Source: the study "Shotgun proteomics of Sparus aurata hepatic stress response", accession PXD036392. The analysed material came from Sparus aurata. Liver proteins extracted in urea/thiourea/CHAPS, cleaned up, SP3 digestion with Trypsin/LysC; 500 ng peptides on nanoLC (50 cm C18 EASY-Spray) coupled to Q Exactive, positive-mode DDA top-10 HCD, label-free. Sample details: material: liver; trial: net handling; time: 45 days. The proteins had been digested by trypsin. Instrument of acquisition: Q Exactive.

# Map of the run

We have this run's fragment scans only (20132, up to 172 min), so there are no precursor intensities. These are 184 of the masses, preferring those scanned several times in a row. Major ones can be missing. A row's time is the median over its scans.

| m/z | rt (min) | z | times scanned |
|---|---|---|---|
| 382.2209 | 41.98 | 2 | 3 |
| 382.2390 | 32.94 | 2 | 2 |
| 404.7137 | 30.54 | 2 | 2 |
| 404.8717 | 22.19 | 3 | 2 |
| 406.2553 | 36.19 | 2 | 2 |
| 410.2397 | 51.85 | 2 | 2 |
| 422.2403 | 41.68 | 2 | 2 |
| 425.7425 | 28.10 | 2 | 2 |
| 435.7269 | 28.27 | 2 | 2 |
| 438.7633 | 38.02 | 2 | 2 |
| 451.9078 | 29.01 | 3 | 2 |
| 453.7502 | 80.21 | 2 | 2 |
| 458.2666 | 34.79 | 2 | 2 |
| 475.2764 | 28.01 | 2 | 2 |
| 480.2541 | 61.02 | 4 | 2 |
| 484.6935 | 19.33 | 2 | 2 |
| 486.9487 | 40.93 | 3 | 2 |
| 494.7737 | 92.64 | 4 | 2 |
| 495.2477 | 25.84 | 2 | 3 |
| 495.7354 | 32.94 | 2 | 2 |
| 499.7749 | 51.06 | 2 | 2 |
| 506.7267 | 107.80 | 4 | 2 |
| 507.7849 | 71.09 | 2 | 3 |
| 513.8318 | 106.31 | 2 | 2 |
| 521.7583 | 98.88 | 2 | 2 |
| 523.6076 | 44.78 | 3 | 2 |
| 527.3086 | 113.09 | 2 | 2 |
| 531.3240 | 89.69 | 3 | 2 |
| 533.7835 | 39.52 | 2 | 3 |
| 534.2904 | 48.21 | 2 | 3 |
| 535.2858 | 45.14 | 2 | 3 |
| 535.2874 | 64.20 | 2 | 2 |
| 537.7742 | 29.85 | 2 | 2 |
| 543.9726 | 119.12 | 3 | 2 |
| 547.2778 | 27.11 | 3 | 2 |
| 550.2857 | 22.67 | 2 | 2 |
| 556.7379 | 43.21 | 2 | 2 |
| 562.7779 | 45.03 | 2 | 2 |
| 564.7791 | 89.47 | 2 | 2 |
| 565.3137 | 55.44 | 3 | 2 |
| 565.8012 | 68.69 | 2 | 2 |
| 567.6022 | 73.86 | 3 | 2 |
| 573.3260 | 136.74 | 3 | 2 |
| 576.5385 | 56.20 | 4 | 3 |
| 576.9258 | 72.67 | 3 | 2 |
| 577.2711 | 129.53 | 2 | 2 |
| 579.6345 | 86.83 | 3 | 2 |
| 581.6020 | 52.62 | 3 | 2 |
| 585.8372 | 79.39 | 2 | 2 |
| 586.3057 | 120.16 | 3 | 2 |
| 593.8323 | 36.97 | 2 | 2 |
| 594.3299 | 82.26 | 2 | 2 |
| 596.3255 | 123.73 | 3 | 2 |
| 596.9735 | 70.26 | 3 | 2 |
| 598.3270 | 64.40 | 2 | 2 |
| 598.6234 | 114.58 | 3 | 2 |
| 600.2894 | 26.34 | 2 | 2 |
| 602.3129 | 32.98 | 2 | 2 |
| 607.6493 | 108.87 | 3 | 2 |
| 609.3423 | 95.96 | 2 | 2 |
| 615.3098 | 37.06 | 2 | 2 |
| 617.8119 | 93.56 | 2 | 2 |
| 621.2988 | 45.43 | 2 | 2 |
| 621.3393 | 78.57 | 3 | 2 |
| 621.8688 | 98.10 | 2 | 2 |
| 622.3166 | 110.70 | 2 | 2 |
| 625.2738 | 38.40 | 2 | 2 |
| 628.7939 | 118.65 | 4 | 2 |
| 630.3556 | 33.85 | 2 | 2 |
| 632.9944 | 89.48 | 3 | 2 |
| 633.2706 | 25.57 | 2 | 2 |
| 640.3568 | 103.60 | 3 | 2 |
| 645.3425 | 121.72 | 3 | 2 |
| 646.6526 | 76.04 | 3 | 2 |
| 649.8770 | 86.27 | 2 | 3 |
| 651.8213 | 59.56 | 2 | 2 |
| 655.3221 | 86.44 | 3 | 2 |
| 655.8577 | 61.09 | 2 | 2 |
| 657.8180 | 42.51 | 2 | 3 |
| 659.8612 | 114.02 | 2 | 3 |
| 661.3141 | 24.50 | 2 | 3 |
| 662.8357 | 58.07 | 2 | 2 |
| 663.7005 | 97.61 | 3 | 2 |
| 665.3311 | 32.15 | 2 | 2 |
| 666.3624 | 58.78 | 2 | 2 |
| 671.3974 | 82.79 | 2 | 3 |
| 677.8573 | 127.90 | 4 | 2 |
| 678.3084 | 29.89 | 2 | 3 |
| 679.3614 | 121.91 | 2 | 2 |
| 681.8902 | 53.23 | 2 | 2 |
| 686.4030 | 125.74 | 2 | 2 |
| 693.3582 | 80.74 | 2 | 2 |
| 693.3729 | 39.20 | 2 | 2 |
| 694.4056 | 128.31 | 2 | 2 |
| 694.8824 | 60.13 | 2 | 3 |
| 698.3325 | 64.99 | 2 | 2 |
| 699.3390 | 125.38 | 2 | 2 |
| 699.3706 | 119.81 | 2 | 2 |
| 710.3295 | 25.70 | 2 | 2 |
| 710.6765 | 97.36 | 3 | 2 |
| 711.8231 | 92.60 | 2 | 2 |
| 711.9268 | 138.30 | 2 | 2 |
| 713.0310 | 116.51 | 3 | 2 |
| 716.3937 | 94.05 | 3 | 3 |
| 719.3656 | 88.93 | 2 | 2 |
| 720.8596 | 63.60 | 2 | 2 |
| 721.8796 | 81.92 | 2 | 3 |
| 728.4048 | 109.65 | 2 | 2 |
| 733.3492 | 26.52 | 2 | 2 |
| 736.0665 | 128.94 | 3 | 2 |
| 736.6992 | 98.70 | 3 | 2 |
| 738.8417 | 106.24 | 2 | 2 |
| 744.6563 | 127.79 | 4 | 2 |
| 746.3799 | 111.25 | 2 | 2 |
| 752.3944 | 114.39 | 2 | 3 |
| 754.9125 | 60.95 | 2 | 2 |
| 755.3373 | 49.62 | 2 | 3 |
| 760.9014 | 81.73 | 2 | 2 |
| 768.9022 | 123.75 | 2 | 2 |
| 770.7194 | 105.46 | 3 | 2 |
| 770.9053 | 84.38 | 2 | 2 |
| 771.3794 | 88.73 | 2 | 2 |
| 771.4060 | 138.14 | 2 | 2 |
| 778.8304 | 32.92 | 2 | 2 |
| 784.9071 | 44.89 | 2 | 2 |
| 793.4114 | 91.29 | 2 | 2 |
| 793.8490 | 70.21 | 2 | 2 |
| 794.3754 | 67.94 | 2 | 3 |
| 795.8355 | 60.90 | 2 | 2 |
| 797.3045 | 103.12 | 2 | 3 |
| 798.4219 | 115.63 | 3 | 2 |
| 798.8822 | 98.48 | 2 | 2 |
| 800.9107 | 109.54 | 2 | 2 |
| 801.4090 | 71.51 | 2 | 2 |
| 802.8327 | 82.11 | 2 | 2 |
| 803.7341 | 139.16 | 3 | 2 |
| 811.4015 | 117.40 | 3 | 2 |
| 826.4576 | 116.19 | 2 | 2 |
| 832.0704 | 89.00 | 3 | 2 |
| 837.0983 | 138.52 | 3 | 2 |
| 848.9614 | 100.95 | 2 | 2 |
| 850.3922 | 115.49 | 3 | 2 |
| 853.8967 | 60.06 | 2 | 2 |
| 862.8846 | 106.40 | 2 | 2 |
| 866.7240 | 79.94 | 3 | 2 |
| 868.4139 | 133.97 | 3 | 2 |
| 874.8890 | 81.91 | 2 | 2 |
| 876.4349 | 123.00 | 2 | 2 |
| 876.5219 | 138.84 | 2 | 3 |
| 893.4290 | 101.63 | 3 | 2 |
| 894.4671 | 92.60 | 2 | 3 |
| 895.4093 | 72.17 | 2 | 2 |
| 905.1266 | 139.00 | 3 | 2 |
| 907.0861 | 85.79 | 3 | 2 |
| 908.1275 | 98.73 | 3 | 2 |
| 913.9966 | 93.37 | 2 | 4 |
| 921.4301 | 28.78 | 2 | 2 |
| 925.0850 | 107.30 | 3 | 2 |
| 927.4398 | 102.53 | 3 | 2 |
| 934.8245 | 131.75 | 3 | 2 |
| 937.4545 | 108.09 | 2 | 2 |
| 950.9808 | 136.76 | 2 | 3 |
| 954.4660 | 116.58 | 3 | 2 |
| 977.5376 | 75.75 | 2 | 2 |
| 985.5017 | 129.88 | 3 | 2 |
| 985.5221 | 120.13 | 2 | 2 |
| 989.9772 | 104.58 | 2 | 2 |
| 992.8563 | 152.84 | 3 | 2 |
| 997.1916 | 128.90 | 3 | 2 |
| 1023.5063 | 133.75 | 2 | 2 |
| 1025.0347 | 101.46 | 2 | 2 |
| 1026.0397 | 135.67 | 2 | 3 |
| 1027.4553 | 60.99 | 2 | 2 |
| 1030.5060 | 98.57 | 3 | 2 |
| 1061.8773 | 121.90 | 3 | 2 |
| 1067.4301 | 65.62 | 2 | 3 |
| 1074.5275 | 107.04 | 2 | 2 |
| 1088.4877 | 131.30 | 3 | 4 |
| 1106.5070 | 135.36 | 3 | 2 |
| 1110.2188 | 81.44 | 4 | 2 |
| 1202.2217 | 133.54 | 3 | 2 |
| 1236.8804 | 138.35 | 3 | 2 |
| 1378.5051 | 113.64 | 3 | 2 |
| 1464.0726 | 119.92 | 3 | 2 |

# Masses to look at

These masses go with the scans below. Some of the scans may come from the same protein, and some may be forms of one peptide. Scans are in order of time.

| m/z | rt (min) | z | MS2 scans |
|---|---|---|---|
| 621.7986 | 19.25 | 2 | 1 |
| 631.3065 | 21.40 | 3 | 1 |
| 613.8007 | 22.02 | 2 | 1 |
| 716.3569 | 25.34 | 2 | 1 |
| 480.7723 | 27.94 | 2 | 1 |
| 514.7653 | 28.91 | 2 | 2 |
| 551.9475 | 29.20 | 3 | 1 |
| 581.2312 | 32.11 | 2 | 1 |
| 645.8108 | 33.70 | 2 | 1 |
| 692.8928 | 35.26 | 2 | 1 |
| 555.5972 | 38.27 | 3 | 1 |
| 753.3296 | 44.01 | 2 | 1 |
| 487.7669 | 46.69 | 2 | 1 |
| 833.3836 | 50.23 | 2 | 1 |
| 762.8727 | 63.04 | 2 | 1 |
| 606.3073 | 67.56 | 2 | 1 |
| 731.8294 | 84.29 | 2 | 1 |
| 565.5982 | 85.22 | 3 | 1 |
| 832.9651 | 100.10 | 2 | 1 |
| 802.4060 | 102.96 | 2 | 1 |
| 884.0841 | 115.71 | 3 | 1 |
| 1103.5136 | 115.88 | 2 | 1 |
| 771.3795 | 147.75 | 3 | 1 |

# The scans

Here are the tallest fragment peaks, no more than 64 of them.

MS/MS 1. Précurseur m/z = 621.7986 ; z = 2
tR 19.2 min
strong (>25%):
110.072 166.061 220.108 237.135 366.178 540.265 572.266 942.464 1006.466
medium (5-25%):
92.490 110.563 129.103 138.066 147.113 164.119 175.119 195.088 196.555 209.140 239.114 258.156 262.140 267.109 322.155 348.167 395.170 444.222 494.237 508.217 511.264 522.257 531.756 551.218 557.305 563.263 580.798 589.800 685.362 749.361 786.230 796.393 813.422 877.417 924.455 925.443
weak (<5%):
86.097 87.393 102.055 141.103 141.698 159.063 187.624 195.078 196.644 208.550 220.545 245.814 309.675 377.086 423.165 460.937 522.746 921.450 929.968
Fragment matches: immonium L/I at 86.097, immonium E at 102.055, immonium H at 110.072, y1 at 175.119, a2 at 209.140, b2 at 237.135, internal HE-CO at 239.114, y2-CH4SO at 258.156, internal HE at 267.109, y2 at 322.155, b3-H2O at 348.167, b3 at 366.178, internal HEQ at 395.170, y4-CH4SO at 444.222, b4 at 494.237, y4 at 508.217, y9-CH4SO²⁺ at 540.265, y5-CH4SO at 557.305, y9-H2O²⁺ at 563.263, y9²⁺ at 572.266, prec-CH4SO²⁺ at 589.800, y6-CH4SO at 685.362, y6 at 749.361, y7-CH4SO at 813.422, y7 at 877.417, b8 at 921.450, y8-CH4SO at 942.464, y8 at 1006.466
Top hit: VHEQQLGEM[+15.9949]R, probability 0.99
From: Myosin-9 (MYH9, A0A671YF98)

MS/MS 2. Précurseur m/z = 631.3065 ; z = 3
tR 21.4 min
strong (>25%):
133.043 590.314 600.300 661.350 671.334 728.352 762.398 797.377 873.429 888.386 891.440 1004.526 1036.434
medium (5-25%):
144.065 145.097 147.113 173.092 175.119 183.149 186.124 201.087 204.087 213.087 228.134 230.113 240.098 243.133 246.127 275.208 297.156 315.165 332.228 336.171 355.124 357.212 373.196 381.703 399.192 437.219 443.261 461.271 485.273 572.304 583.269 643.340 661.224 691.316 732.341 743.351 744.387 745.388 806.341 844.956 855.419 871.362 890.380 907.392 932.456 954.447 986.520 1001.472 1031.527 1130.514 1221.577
Fragment matches: immonium C(cam) at 133.043, internal TA-CO at 145.097, y1 at 147.113, internal TA at 173.092, internal GK at 186.124, internal AE at 201.087, internal LE at 243.133, y2 at 275.208, internal EGK-H2O at 297.156, internal EGK at 315.165, y3 at 332.228, b6²⁺ at 336.171, b3 at 357.212, y7²⁺ at 381.703, y8-H2O²⁺ at 437.219, y4-H2O at 443.261, y4 at 461.271, b4 at 485.273, y5-H2O at 572.304, b5-NH3 at 583.269, y5 at 590.314, b5 at 600.300, y6-H2O at 643.340, y6 at 661.350, b6 at 671.334, b7 at 728.352, y7-H2O at 744.387, y7 at 762.398, b8-NH3 at 871.362, y8-H2O at 873.429, b8 at 888.386, y8 at 891.440, y9-H2O at 986.520, b9 at 1001.472, y9 at 1004.526, b10 at 1130.514, y11 at 1221.577
Top hit: KVEQDAGC[+57.0215]LETAEEGKK, probability 0.99
From: Myosin-9 (MYH9, A0A671YF98)

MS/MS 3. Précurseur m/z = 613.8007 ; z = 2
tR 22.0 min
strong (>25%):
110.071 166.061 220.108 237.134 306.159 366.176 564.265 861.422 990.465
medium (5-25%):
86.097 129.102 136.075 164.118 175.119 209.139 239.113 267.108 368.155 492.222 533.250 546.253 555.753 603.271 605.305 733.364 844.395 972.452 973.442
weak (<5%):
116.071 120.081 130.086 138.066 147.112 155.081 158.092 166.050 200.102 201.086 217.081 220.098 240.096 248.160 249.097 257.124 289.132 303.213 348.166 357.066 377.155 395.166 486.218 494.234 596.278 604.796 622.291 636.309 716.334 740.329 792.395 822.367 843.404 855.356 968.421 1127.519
Compared with scan 1, this peptide measures about 16.00 Da lighter. Recurring here: scan 1's b2, b3, b4 and y1. Moved by the same mass: scan 1's y2 to 306.159, y4 to 492.222, y6 to 733.364, y7 to 861.422, y8 to 990.465.
Fragment matches: immonium L/I at 86.097, immonium H at 110.071, y1-NH3 at 158.092, y1 at 175.119, a2 at 209.139, b2 at 237.134, internal HE-CO at 239.113, internal HE-H2O at 249.097, internal QQ at 257.124, internal HE at 267.108, y2-NH3 at 289.132, y2 at 306.159, b3-H2O at 348.166, b3 at 366.176, internal HEQ-H2O at 377.155, internal HEQ at 395.166, y4 at 492.222, b4 at 494.234, y9-NH3²⁺ at 555.753, y9²⁺ at 564.265, prec-H2O²⁺ at 604.796, y5 at 605.305, b5 at 622.291, y6-NH3 at 716.334, y6 at 733.364, b7 at 792.395, y7-H2O at 843.404, y7-NH3 at 844.395, y7 at 861.422, y8-H2O at 972.452, y8-NH3 at 973.442, y8 at 990.465, y9 at 1127.519
Top hit: VHEQQLGEMR, probability 0.99
From: Myosin-9 (MYH9, A0A671YF98)

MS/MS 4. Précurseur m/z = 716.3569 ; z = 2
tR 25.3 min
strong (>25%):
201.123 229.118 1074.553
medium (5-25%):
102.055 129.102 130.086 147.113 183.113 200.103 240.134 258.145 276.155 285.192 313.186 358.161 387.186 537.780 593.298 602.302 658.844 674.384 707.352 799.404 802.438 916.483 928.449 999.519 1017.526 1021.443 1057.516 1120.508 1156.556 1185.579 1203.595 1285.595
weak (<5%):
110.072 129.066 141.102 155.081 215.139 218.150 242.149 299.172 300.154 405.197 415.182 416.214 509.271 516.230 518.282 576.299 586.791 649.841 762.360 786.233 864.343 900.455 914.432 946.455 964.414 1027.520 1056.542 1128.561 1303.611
Fragment matches: immonium E at 102.055, y1-H2O at 129.102, y1-NH3 at 130.086, y1 at 147.113, a2 at 201.123, b2 at 229.118, y2-H2O at 258.145, y2 at 276.155, internal LEG at 300.154, b3 at 358.161, y3-H2O at 387.186, y3 at 405.197, b4 at 415.182, y8²⁺ at 509.271, b5 at 516.230, y4 at 518.282, y9²⁺ at 537.780, y10-H2O²⁺ at 593.298, y10²⁺ at 602.302, y11-H2O²⁺ at 649.841, y11²⁺ at 658.844, y5 at 674.384, prec-H2O²⁺ at 707.352, y6 at 802.438, b8 at 914.432, y7 at 916.483, y8-H2O at 999.519, y8 at 1017.526, b9 at 1027.520, y9-H2O at 1056.542, y9 at 1074.553, a10 at 1128.561, b10 at 1156.556, y10-H2O at 1185.579, y10 at 1203.595, b11 at 1285.595
Top hit: DLEGTNQRLEEK, probability 0.99
From: Myosin-9 (MYH9, A0A671YF98)

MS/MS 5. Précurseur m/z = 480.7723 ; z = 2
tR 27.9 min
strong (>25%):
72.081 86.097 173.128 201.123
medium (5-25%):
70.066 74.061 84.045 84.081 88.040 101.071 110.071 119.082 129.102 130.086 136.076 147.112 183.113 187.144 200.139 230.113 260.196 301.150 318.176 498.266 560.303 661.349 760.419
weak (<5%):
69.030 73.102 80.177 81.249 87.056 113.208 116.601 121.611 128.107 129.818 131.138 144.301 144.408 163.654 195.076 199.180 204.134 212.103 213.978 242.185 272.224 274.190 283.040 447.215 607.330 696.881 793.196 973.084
Fragment matches: immonium V at 72.081, a1 at 74.061, immonium E-H2O at 84.045, immonium K-NH3 at 84.081, immonium L/I at 86.097, immonium N at 87.056, y1-H2O at 129.102, y1-NH3 at 130.086, y1 at 147.112, a2 at 173.128, b2-H2O at 183.113, b2 at 201.123, y2 at 204.134, y3-NH3 at 301.150, y3 at 318.176, y4 at 447.215, y5 at 560.303, y6 at 661.349, y7 at 760.419
Top hit: TVVTLENGK, probability 0.99
From: Cellular retinoic acid-binding protein 1 (fabp4a, A0A671U0W9)

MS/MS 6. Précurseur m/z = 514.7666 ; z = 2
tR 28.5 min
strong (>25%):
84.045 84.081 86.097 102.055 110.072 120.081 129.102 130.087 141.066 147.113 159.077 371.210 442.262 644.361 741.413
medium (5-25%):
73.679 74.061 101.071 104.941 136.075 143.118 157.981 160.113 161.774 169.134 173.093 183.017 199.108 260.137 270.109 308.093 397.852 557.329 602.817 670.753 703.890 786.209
Fragment matches: immonium T at 74.061, immonium E-H2O at 84.045, immonium K-NH3 at 84.081, immonium L/I at 86.097, immonium E at 102.055, y1-H2O at 129.102, y1-NH3 at 130.087, b2-H2O at 141.066, y1 at 147.113, b2 at 159.077, b3-H2O at 270.109, y7²⁺ at 371.210, y4-H2O at 442.262, y5 at 557.329, y6 at 644.361, y7 at 741.413
Top hit: GTEPSPAELK, probability 0.99
From: Syntrophin alpha 1 (SNTA1, A0A671WUG1)

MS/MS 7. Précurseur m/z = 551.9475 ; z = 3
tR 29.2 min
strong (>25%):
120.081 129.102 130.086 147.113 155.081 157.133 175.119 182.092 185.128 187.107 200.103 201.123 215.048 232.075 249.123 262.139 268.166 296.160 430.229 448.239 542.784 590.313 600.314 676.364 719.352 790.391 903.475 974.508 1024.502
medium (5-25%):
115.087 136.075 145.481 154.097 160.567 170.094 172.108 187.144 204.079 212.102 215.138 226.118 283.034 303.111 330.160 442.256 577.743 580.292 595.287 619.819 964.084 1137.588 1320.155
Fragment matches: y1-H2O at 129.102, y1-NH3 at 130.086, y1 at 147.113, a2 at 204.079, b2 at 232.075, b3 at 303.111, y4 at 430.229, y11²⁺ at 619.819, y12²⁺ at 676.364, y9 at 1024.502, y10 at 1137.588
Top hit: AC[+57.0215]ALTIAEEHKPGEK, probability 0.99
From: Succinate dehydrogenase [ubiquinone] flavoprotein subunit, mitochondrial (SDHA, A0A0F6MX15)
Probably co-isolated: QALAEAASVDK (2+, m/z 551.79): b2 at 200.103, y2 at 262.139, y4 at 448.239, y6 at 590.313, y7 at 719.352, y8 at 790.391, y9 at 903.475, y10 at 974.508

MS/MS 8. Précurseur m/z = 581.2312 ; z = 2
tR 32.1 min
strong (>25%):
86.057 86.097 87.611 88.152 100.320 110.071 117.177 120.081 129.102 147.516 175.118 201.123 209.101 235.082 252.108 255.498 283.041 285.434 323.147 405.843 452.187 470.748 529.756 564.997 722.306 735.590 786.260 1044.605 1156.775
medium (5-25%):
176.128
Fragment matches: no ion series assigned
Top hit: no peptide assigned

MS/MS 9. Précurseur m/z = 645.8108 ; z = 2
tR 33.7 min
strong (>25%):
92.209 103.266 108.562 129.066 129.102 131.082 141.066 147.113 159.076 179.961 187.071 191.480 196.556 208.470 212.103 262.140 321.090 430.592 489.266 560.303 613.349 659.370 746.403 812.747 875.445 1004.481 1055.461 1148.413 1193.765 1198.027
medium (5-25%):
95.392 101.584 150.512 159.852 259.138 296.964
Fragment matches: internal AG at 129.066, y1-H2O at 129.102, a2 at 131.082, b2-H2O at 141.066, y1 at 147.113, b2 at 159.076, internal GE at 187.071, b3-H2O at 212.103, y2 at 262.140, y4 at 489.266, y5 at 560.303, y6 at 659.370, y7 at 746.403, y8 at 875.445, y9 at 1004.481
Top hit: ASAGEESVANLDK, probability 0.99
From: Succinate dehydrogenase [ubiquinone] flavoprotein subunit, mitochondrial (SDHA, A0A0F6MX15)

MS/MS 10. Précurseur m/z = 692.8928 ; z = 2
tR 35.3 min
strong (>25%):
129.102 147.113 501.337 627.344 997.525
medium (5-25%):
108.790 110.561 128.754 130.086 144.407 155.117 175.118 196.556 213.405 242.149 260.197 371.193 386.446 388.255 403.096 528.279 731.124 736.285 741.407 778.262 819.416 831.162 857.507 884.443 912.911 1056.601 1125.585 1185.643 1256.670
Fragment matches: y1-H2O at 129.102, y1-NH3 at 130.086, y1 at 147.113, internal LQ at 242.149, y2 at 260.197, internal QEL at 371.193, y3 at 388.255, y4 at 501.337, b5 at 528.279, b6 at 627.344, y6-NH3 at 741.407, y7 at 857.507, b8 at 884.443, b9 at 997.525, y9 at 1056.601, b10 at 1125.585, y10 at 1185.643, y11 at 1256.670
Top hit: KAEAQVQELQLK, probability 0.99
From: Myosin-9 (MYH9, A0A671YF98)

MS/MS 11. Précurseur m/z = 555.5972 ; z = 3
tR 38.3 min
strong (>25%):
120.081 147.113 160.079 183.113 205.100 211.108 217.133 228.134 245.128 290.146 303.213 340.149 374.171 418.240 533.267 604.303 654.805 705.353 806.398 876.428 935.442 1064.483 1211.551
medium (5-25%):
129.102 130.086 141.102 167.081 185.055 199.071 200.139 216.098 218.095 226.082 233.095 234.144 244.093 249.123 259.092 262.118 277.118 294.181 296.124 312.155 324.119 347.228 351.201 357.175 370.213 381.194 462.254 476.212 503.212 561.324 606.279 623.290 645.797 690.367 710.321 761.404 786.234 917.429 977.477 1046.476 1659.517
Fragment matches: immonium F at 120.081, y1-H2O at 129.102, y1-NH3 at 130.086, y1 at 147.113, a2 at 200.139, b2-NH3 at 211.108, internal NE-CO at 216.098, internal PF-CO at 217.133, internal NE-H2O at 226.082, b2 at 228.134, internal NE at 244.093, internal PF at 245.128, internal FE-CO at 249.123, internal EE at 259.092, internal FE at 277.118, y2 at 303.213, b3-NH3 at 340.149, b3 at 357.175, internal EPF at 374.171, y3 at 418.240, internal EPFE at 503.212, y4 at 533.267, y5 at 604.303, y10²⁺ at 606.279, y11-H2O²⁺ at 645.797, y11²⁺ at 654.805, y6 at 705.353, y12-H2O²⁺ at 710.321, y7 at 806.398, y8-H2O at 917.429, y8 at 935.442, y9-H2O at 1046.476, y9 at 1064.483, y10 at 1211.551
Top hit: LNEPFEETTADDRK, probability 0.99
From: Cellular retinoic acid-binding protein 1 (fabp4a, A0A671U0W9)

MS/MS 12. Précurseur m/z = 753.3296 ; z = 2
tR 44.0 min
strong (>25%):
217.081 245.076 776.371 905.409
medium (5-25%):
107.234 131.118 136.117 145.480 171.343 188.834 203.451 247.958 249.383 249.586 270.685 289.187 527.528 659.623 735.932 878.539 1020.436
Fragment matches: a2 at 217.081, b2 at 245.076, y3 at 289.187, y7 at 776.371, y8 at 905.409, y9 at 1020.436
Top hit: DELQDEMNNQAAK, probability 0.90
From: Myosin-9 (MYH9, A0A671YF98)

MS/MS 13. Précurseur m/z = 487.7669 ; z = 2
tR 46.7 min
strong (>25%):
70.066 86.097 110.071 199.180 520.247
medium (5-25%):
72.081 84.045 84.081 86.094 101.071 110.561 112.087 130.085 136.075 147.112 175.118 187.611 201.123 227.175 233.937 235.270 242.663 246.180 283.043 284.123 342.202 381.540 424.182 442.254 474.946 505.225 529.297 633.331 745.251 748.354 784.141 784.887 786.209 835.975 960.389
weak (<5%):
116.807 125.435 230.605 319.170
Fragment matches: immonium L/I at 86.097, immonium R-NH3 at 112.087, y1 at 175.118, a2 at 199.180, b2 at 227.175, y3 at 319.170, b3 at 342.202, y6 at 520.247, y7 at 633.331, y8 at 748.354
Top hit: ILDLGSGSGR, probability 0.99
From: Arsenite methyltransferase (AS3MT, A0A671TYC6)

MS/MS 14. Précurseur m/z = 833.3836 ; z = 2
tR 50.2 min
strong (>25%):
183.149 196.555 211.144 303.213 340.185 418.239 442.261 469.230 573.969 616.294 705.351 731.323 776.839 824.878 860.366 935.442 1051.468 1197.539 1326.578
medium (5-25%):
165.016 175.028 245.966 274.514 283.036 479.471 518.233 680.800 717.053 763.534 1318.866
Relative to scan 11, this peptide measures about 0.98 Da heavier. Recurring here: that scan's y2, y3, y6 and y8.
Fragment matches: y2 at 303.213, y3 at 418.239, y6 at 705.351, b6 at 731.323, y13²⁺ at 776.839, b7 at 860.366, y8 at 935.442
Top hit: LN[+0.9840]EPFEETTADDRK, probability 0.75
From: Cellular retinoic acid-binding protein 1 (fabp4a, A0A671U0W9), if the peptide is right

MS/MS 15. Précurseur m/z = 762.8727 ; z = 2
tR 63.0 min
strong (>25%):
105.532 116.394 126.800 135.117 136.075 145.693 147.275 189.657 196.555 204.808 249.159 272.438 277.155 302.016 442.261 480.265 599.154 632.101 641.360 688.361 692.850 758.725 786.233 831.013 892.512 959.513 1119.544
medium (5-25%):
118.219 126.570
Fragment matches: immonium Y at 136.075, a2 at 249.159, b2 at 277.155, y9²⁺ at 480.265, y6 at 688.361, y9 at 959.513, y10 at 1119.544
Top hit: YLEC[+57.0215]SALNQEGIK, probability 0.90
From: a variant or close relative of Cell division control protein 42 homolog (CDC42, A0A671V9M9)

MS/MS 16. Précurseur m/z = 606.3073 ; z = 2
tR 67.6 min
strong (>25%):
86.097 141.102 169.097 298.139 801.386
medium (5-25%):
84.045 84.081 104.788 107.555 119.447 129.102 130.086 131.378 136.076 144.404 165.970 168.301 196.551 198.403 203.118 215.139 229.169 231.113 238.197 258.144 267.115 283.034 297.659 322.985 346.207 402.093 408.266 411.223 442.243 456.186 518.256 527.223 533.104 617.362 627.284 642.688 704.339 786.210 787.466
Fragment matches: immonium E-H2O at 84.045, immonium K-NH3 at 84.081, immonium L/I at 86.097, y1-H2O at 129.102, y1-NH3 at 130.086, a2 at 141.102, b2 at 169.097, y3-NH3 at 258.144, b3 at 298.139, y4 at 346.207, b4 at 411.223, internal PWGD at 456.186, y6 at 518.256, internal PWGDA at 527.223, y7 at 704.339, y8 at 801.386
Top hit: PAEIPWGDAGAK, probability 0.90
From: Glyceraldehyde-3-phosphate dehydrogenase (GAPDHS, A0A671WFH9)

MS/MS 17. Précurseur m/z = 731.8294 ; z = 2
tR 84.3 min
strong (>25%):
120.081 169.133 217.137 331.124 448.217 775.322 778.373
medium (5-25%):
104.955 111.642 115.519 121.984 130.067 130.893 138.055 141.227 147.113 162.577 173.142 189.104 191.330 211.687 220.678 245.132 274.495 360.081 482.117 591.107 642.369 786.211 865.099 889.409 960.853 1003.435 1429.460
Fragment matches: y1 at 147.113, a2 at 217.137, b2 at 245.132, internal SQD at 331.124, y3 at 448.217, y6 at 775.322, y8 at 1003.435
Top hit: LMSQDIPDDWDK, probability 0.80
From: Protein disulfide-isomerase (P4HB, A0A671TLY7), if the peptide is right

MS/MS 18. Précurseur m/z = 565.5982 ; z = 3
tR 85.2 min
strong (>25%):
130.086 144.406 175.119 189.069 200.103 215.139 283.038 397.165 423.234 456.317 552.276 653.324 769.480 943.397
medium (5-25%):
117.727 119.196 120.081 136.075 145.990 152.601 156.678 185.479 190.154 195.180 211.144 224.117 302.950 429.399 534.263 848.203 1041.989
Fragment matches: immonium F at 120.081, y1 at 175.119, b3 at 397.165, y3 at 423.234, y4-H2O at 534.263, y4 at 552.276, y5 at 653.324, b8 at 943.397
Top hit: VC[+57.0215]HLMGMNVTEFTR, probability 0.90
From: Myosin-9 (MYH9, A0A671YF98)

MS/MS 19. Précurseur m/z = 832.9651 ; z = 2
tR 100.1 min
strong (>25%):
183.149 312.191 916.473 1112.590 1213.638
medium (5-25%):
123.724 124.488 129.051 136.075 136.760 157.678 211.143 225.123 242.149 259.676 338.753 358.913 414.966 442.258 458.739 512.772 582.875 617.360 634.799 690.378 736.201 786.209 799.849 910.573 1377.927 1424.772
Fragment matches: b2-NH3 at 225.123, b2 at 242.149, internal PLT at 312.191, y8²⁺ at 458.739, y5 at 617.360, y8 at 916.473, y10 at 1112.590, y11 at 1213.638
Top hit: LQPLTPVPSDIEISR, probability 0.90
From: a variant or close relative of C-1-tetrahydrofolate synthase, cytoplasmic (MTHFD1, A0A671XDP2)

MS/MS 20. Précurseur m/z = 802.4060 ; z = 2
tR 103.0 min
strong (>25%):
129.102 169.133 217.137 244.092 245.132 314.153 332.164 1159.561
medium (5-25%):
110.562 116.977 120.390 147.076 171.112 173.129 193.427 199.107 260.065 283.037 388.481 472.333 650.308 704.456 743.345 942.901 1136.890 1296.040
Fragment matches: y1-H2O at 129.102, a2 at 217.137, b2 at 245.132, b3-H2O at 314.153, b3 at 332.164, y10 at 1159.561
Top hit: IMSIPEDEQIGMLK, probability 0.60
From: Myosin-9 (MYH9, A0A671YF98), if the peptide is right

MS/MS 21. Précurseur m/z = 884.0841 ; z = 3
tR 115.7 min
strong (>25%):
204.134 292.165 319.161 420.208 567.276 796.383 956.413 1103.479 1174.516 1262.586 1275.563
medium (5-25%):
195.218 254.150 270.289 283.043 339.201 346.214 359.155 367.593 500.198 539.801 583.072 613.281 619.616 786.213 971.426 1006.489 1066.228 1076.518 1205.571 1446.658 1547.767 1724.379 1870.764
Fragment matches: y2 at 204.134, b2 at 292.165, y3 at 319.161, internal TAEG at 359.155, y4 at 420.208, internal PESN[+0.9840]A at 500.198, y5 at 567.276, internal PESN[+0.9840]AI at 613.281, y7 at 796.383, y8 at 956.413, b10 at 1076.518, y9 at 1103.479, y10 at 1174.516, b11 at 1205.571, b12 at 1262.586, y11 at 1275.563, b15 at 1547.767
Top hit: YKPESN[+0.9840]AITAEGITAFC[+57.0215]TQFTDGK, probability 0.85
From: Protein disulfide-isomerase (P4HB, A0A671TLY7)

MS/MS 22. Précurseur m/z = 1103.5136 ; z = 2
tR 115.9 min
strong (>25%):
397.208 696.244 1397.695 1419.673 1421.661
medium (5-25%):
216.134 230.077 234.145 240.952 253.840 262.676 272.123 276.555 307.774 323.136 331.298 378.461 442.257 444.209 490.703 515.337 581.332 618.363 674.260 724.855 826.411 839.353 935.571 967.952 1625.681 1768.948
Fragment matches: y2-H2O at 216.134, y2 at 234.145, b3 at 272.123, y3 at 397.208, b5 at 444.209, y5 at 581.332, b7 at 674.260, y18²⁺ at 967.952, y13 at 1419.673, b16 at 1625.681
Top hit: AAEATDDIPYAIAADDAIYSK with a sodium ion in place of a proton (+21.982 Da); the site is not settled, probability 0.40
From: Protein disulfide-isomerase (P4HB, A0A671TLY7), if the peptide is right

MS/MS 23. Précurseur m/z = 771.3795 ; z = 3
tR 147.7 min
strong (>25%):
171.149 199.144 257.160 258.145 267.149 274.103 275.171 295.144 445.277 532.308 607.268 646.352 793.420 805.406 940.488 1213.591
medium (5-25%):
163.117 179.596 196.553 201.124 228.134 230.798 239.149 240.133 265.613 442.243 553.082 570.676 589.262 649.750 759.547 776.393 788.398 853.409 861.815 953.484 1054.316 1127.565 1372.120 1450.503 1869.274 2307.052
Fragment matches: a2 at 171.149, b2 at 199.144, internal SL at 201.124, internal VQ at 228.134, y2-H2O at 257.160, y2-NH3 at 258.145, internal FF-CO at 267.149, internal SDA at 274.103, y2 at 275.171, internal FF at 295.144, y4 at 445.277, y5 at 532.308, y6 at 646.352, y7-NH3 at 776.393, y7 at 793.420, b8 at 805.406, y8 at 940.488, y11 at 1213.591
Top hit: VVFSGSLDFFSDAFFNSAVQK, probability 0.90
From: Dolichyl-diphosphooligosaccharide--protein glycosyltransferase 48 kDa subunit (DDOST, A0A671URB6)

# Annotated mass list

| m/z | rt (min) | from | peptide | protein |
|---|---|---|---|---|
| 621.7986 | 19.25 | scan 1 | VHEQQLGEM[+15.9949]R | MYH9 |
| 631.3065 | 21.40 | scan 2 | KVEQDAGC[+57.0215]LETAEEGKK | MYH9 |
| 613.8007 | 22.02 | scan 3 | VHEQQLGEMR | MYH9 |
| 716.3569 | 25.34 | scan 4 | DLEGTNQRLEEK | MYH9 |
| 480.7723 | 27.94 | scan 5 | TVVTLENGK | fabp4a |
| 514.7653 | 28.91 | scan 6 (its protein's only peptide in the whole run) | GTEPSPAELK | SNTA1 (rests on one peptide) |
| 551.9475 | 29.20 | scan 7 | AC[+57.0215]ALTIAEEHKPGEK | SDHA |
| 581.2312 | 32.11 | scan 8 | unlabelled | - |
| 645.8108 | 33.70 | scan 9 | ASAGEESVANLDK | SDHA |
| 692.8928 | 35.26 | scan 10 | KAEAQVQELQLK | MYH9 |
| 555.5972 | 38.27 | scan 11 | LNEPFEETTADDRK | fabp4a |
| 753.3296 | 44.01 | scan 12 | DELQDEMNNQAAK | MYH9 |
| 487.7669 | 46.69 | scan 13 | ILDLGSGSGR | AS3MT |
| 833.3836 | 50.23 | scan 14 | LN[+0.9840]EPFEETTADDRK (uncertain) | fabp4a, if the peptide is right |
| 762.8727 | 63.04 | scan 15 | YLEC[+57.0215]SALNQEGIK | a variant or close relative of CDC42 |
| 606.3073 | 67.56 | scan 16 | PAEIPWGDAGAK | GAPDHS |
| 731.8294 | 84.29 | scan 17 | LMSQDIPDDWDK (uncertain) | P4HB, if the peptide is right |
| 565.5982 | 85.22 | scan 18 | VC[+57.0215]HLMGMNVTEFTR | MYH9 |
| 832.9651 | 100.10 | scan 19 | LQPLTPVPSDIEISR | a variant or close relative of MTHFD1 |
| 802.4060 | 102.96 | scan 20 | IMSIPEDEQIGMLK (uncertain) | MYH9, if the peptide is right |
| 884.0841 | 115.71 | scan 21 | YKPESN[+0.9840]AITAEGITAFC[+57.0215]TQFTDGK | P4HB |
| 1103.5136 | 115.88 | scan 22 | AAEATDDIPYAIAADDAIYSK with a sodium ion in place of a proton (+21.982 Da) (unlocalised) (only a guess) | P4HB, if the peptide is right |
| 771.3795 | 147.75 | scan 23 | VVFSGSLDFFSDAFFNSAVQK | DDOST |

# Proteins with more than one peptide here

- Scans 1, 2, 3, 4, 10, 12 and 18: 6 peptides of Myosin-9 (MYH9, A0A671YF98). These scans cover residues 375-388, 1186-1195, 1253-1264, 1376-1392, 1397-1408 and 1708-1720 of its 1961 residues. Scan 20 may belong here too.
- Scans 5 and 11: 2 peptides of Cellular retinoic acid-binding protein 1 (fabp4a, A0A671U0W9). These scans cover residues 68-81 and 84-92 of its 134 residues. Scan 14 may belong here too.
- Scans 7 and 9: 2 peptides of Succinate dehydrogenase [ubiquinone] flavoprotein subunit, mitochondrial (SDHA, A0A0F6MX15). These scans cover residues 465-479 and 485-497 of its 663 residues.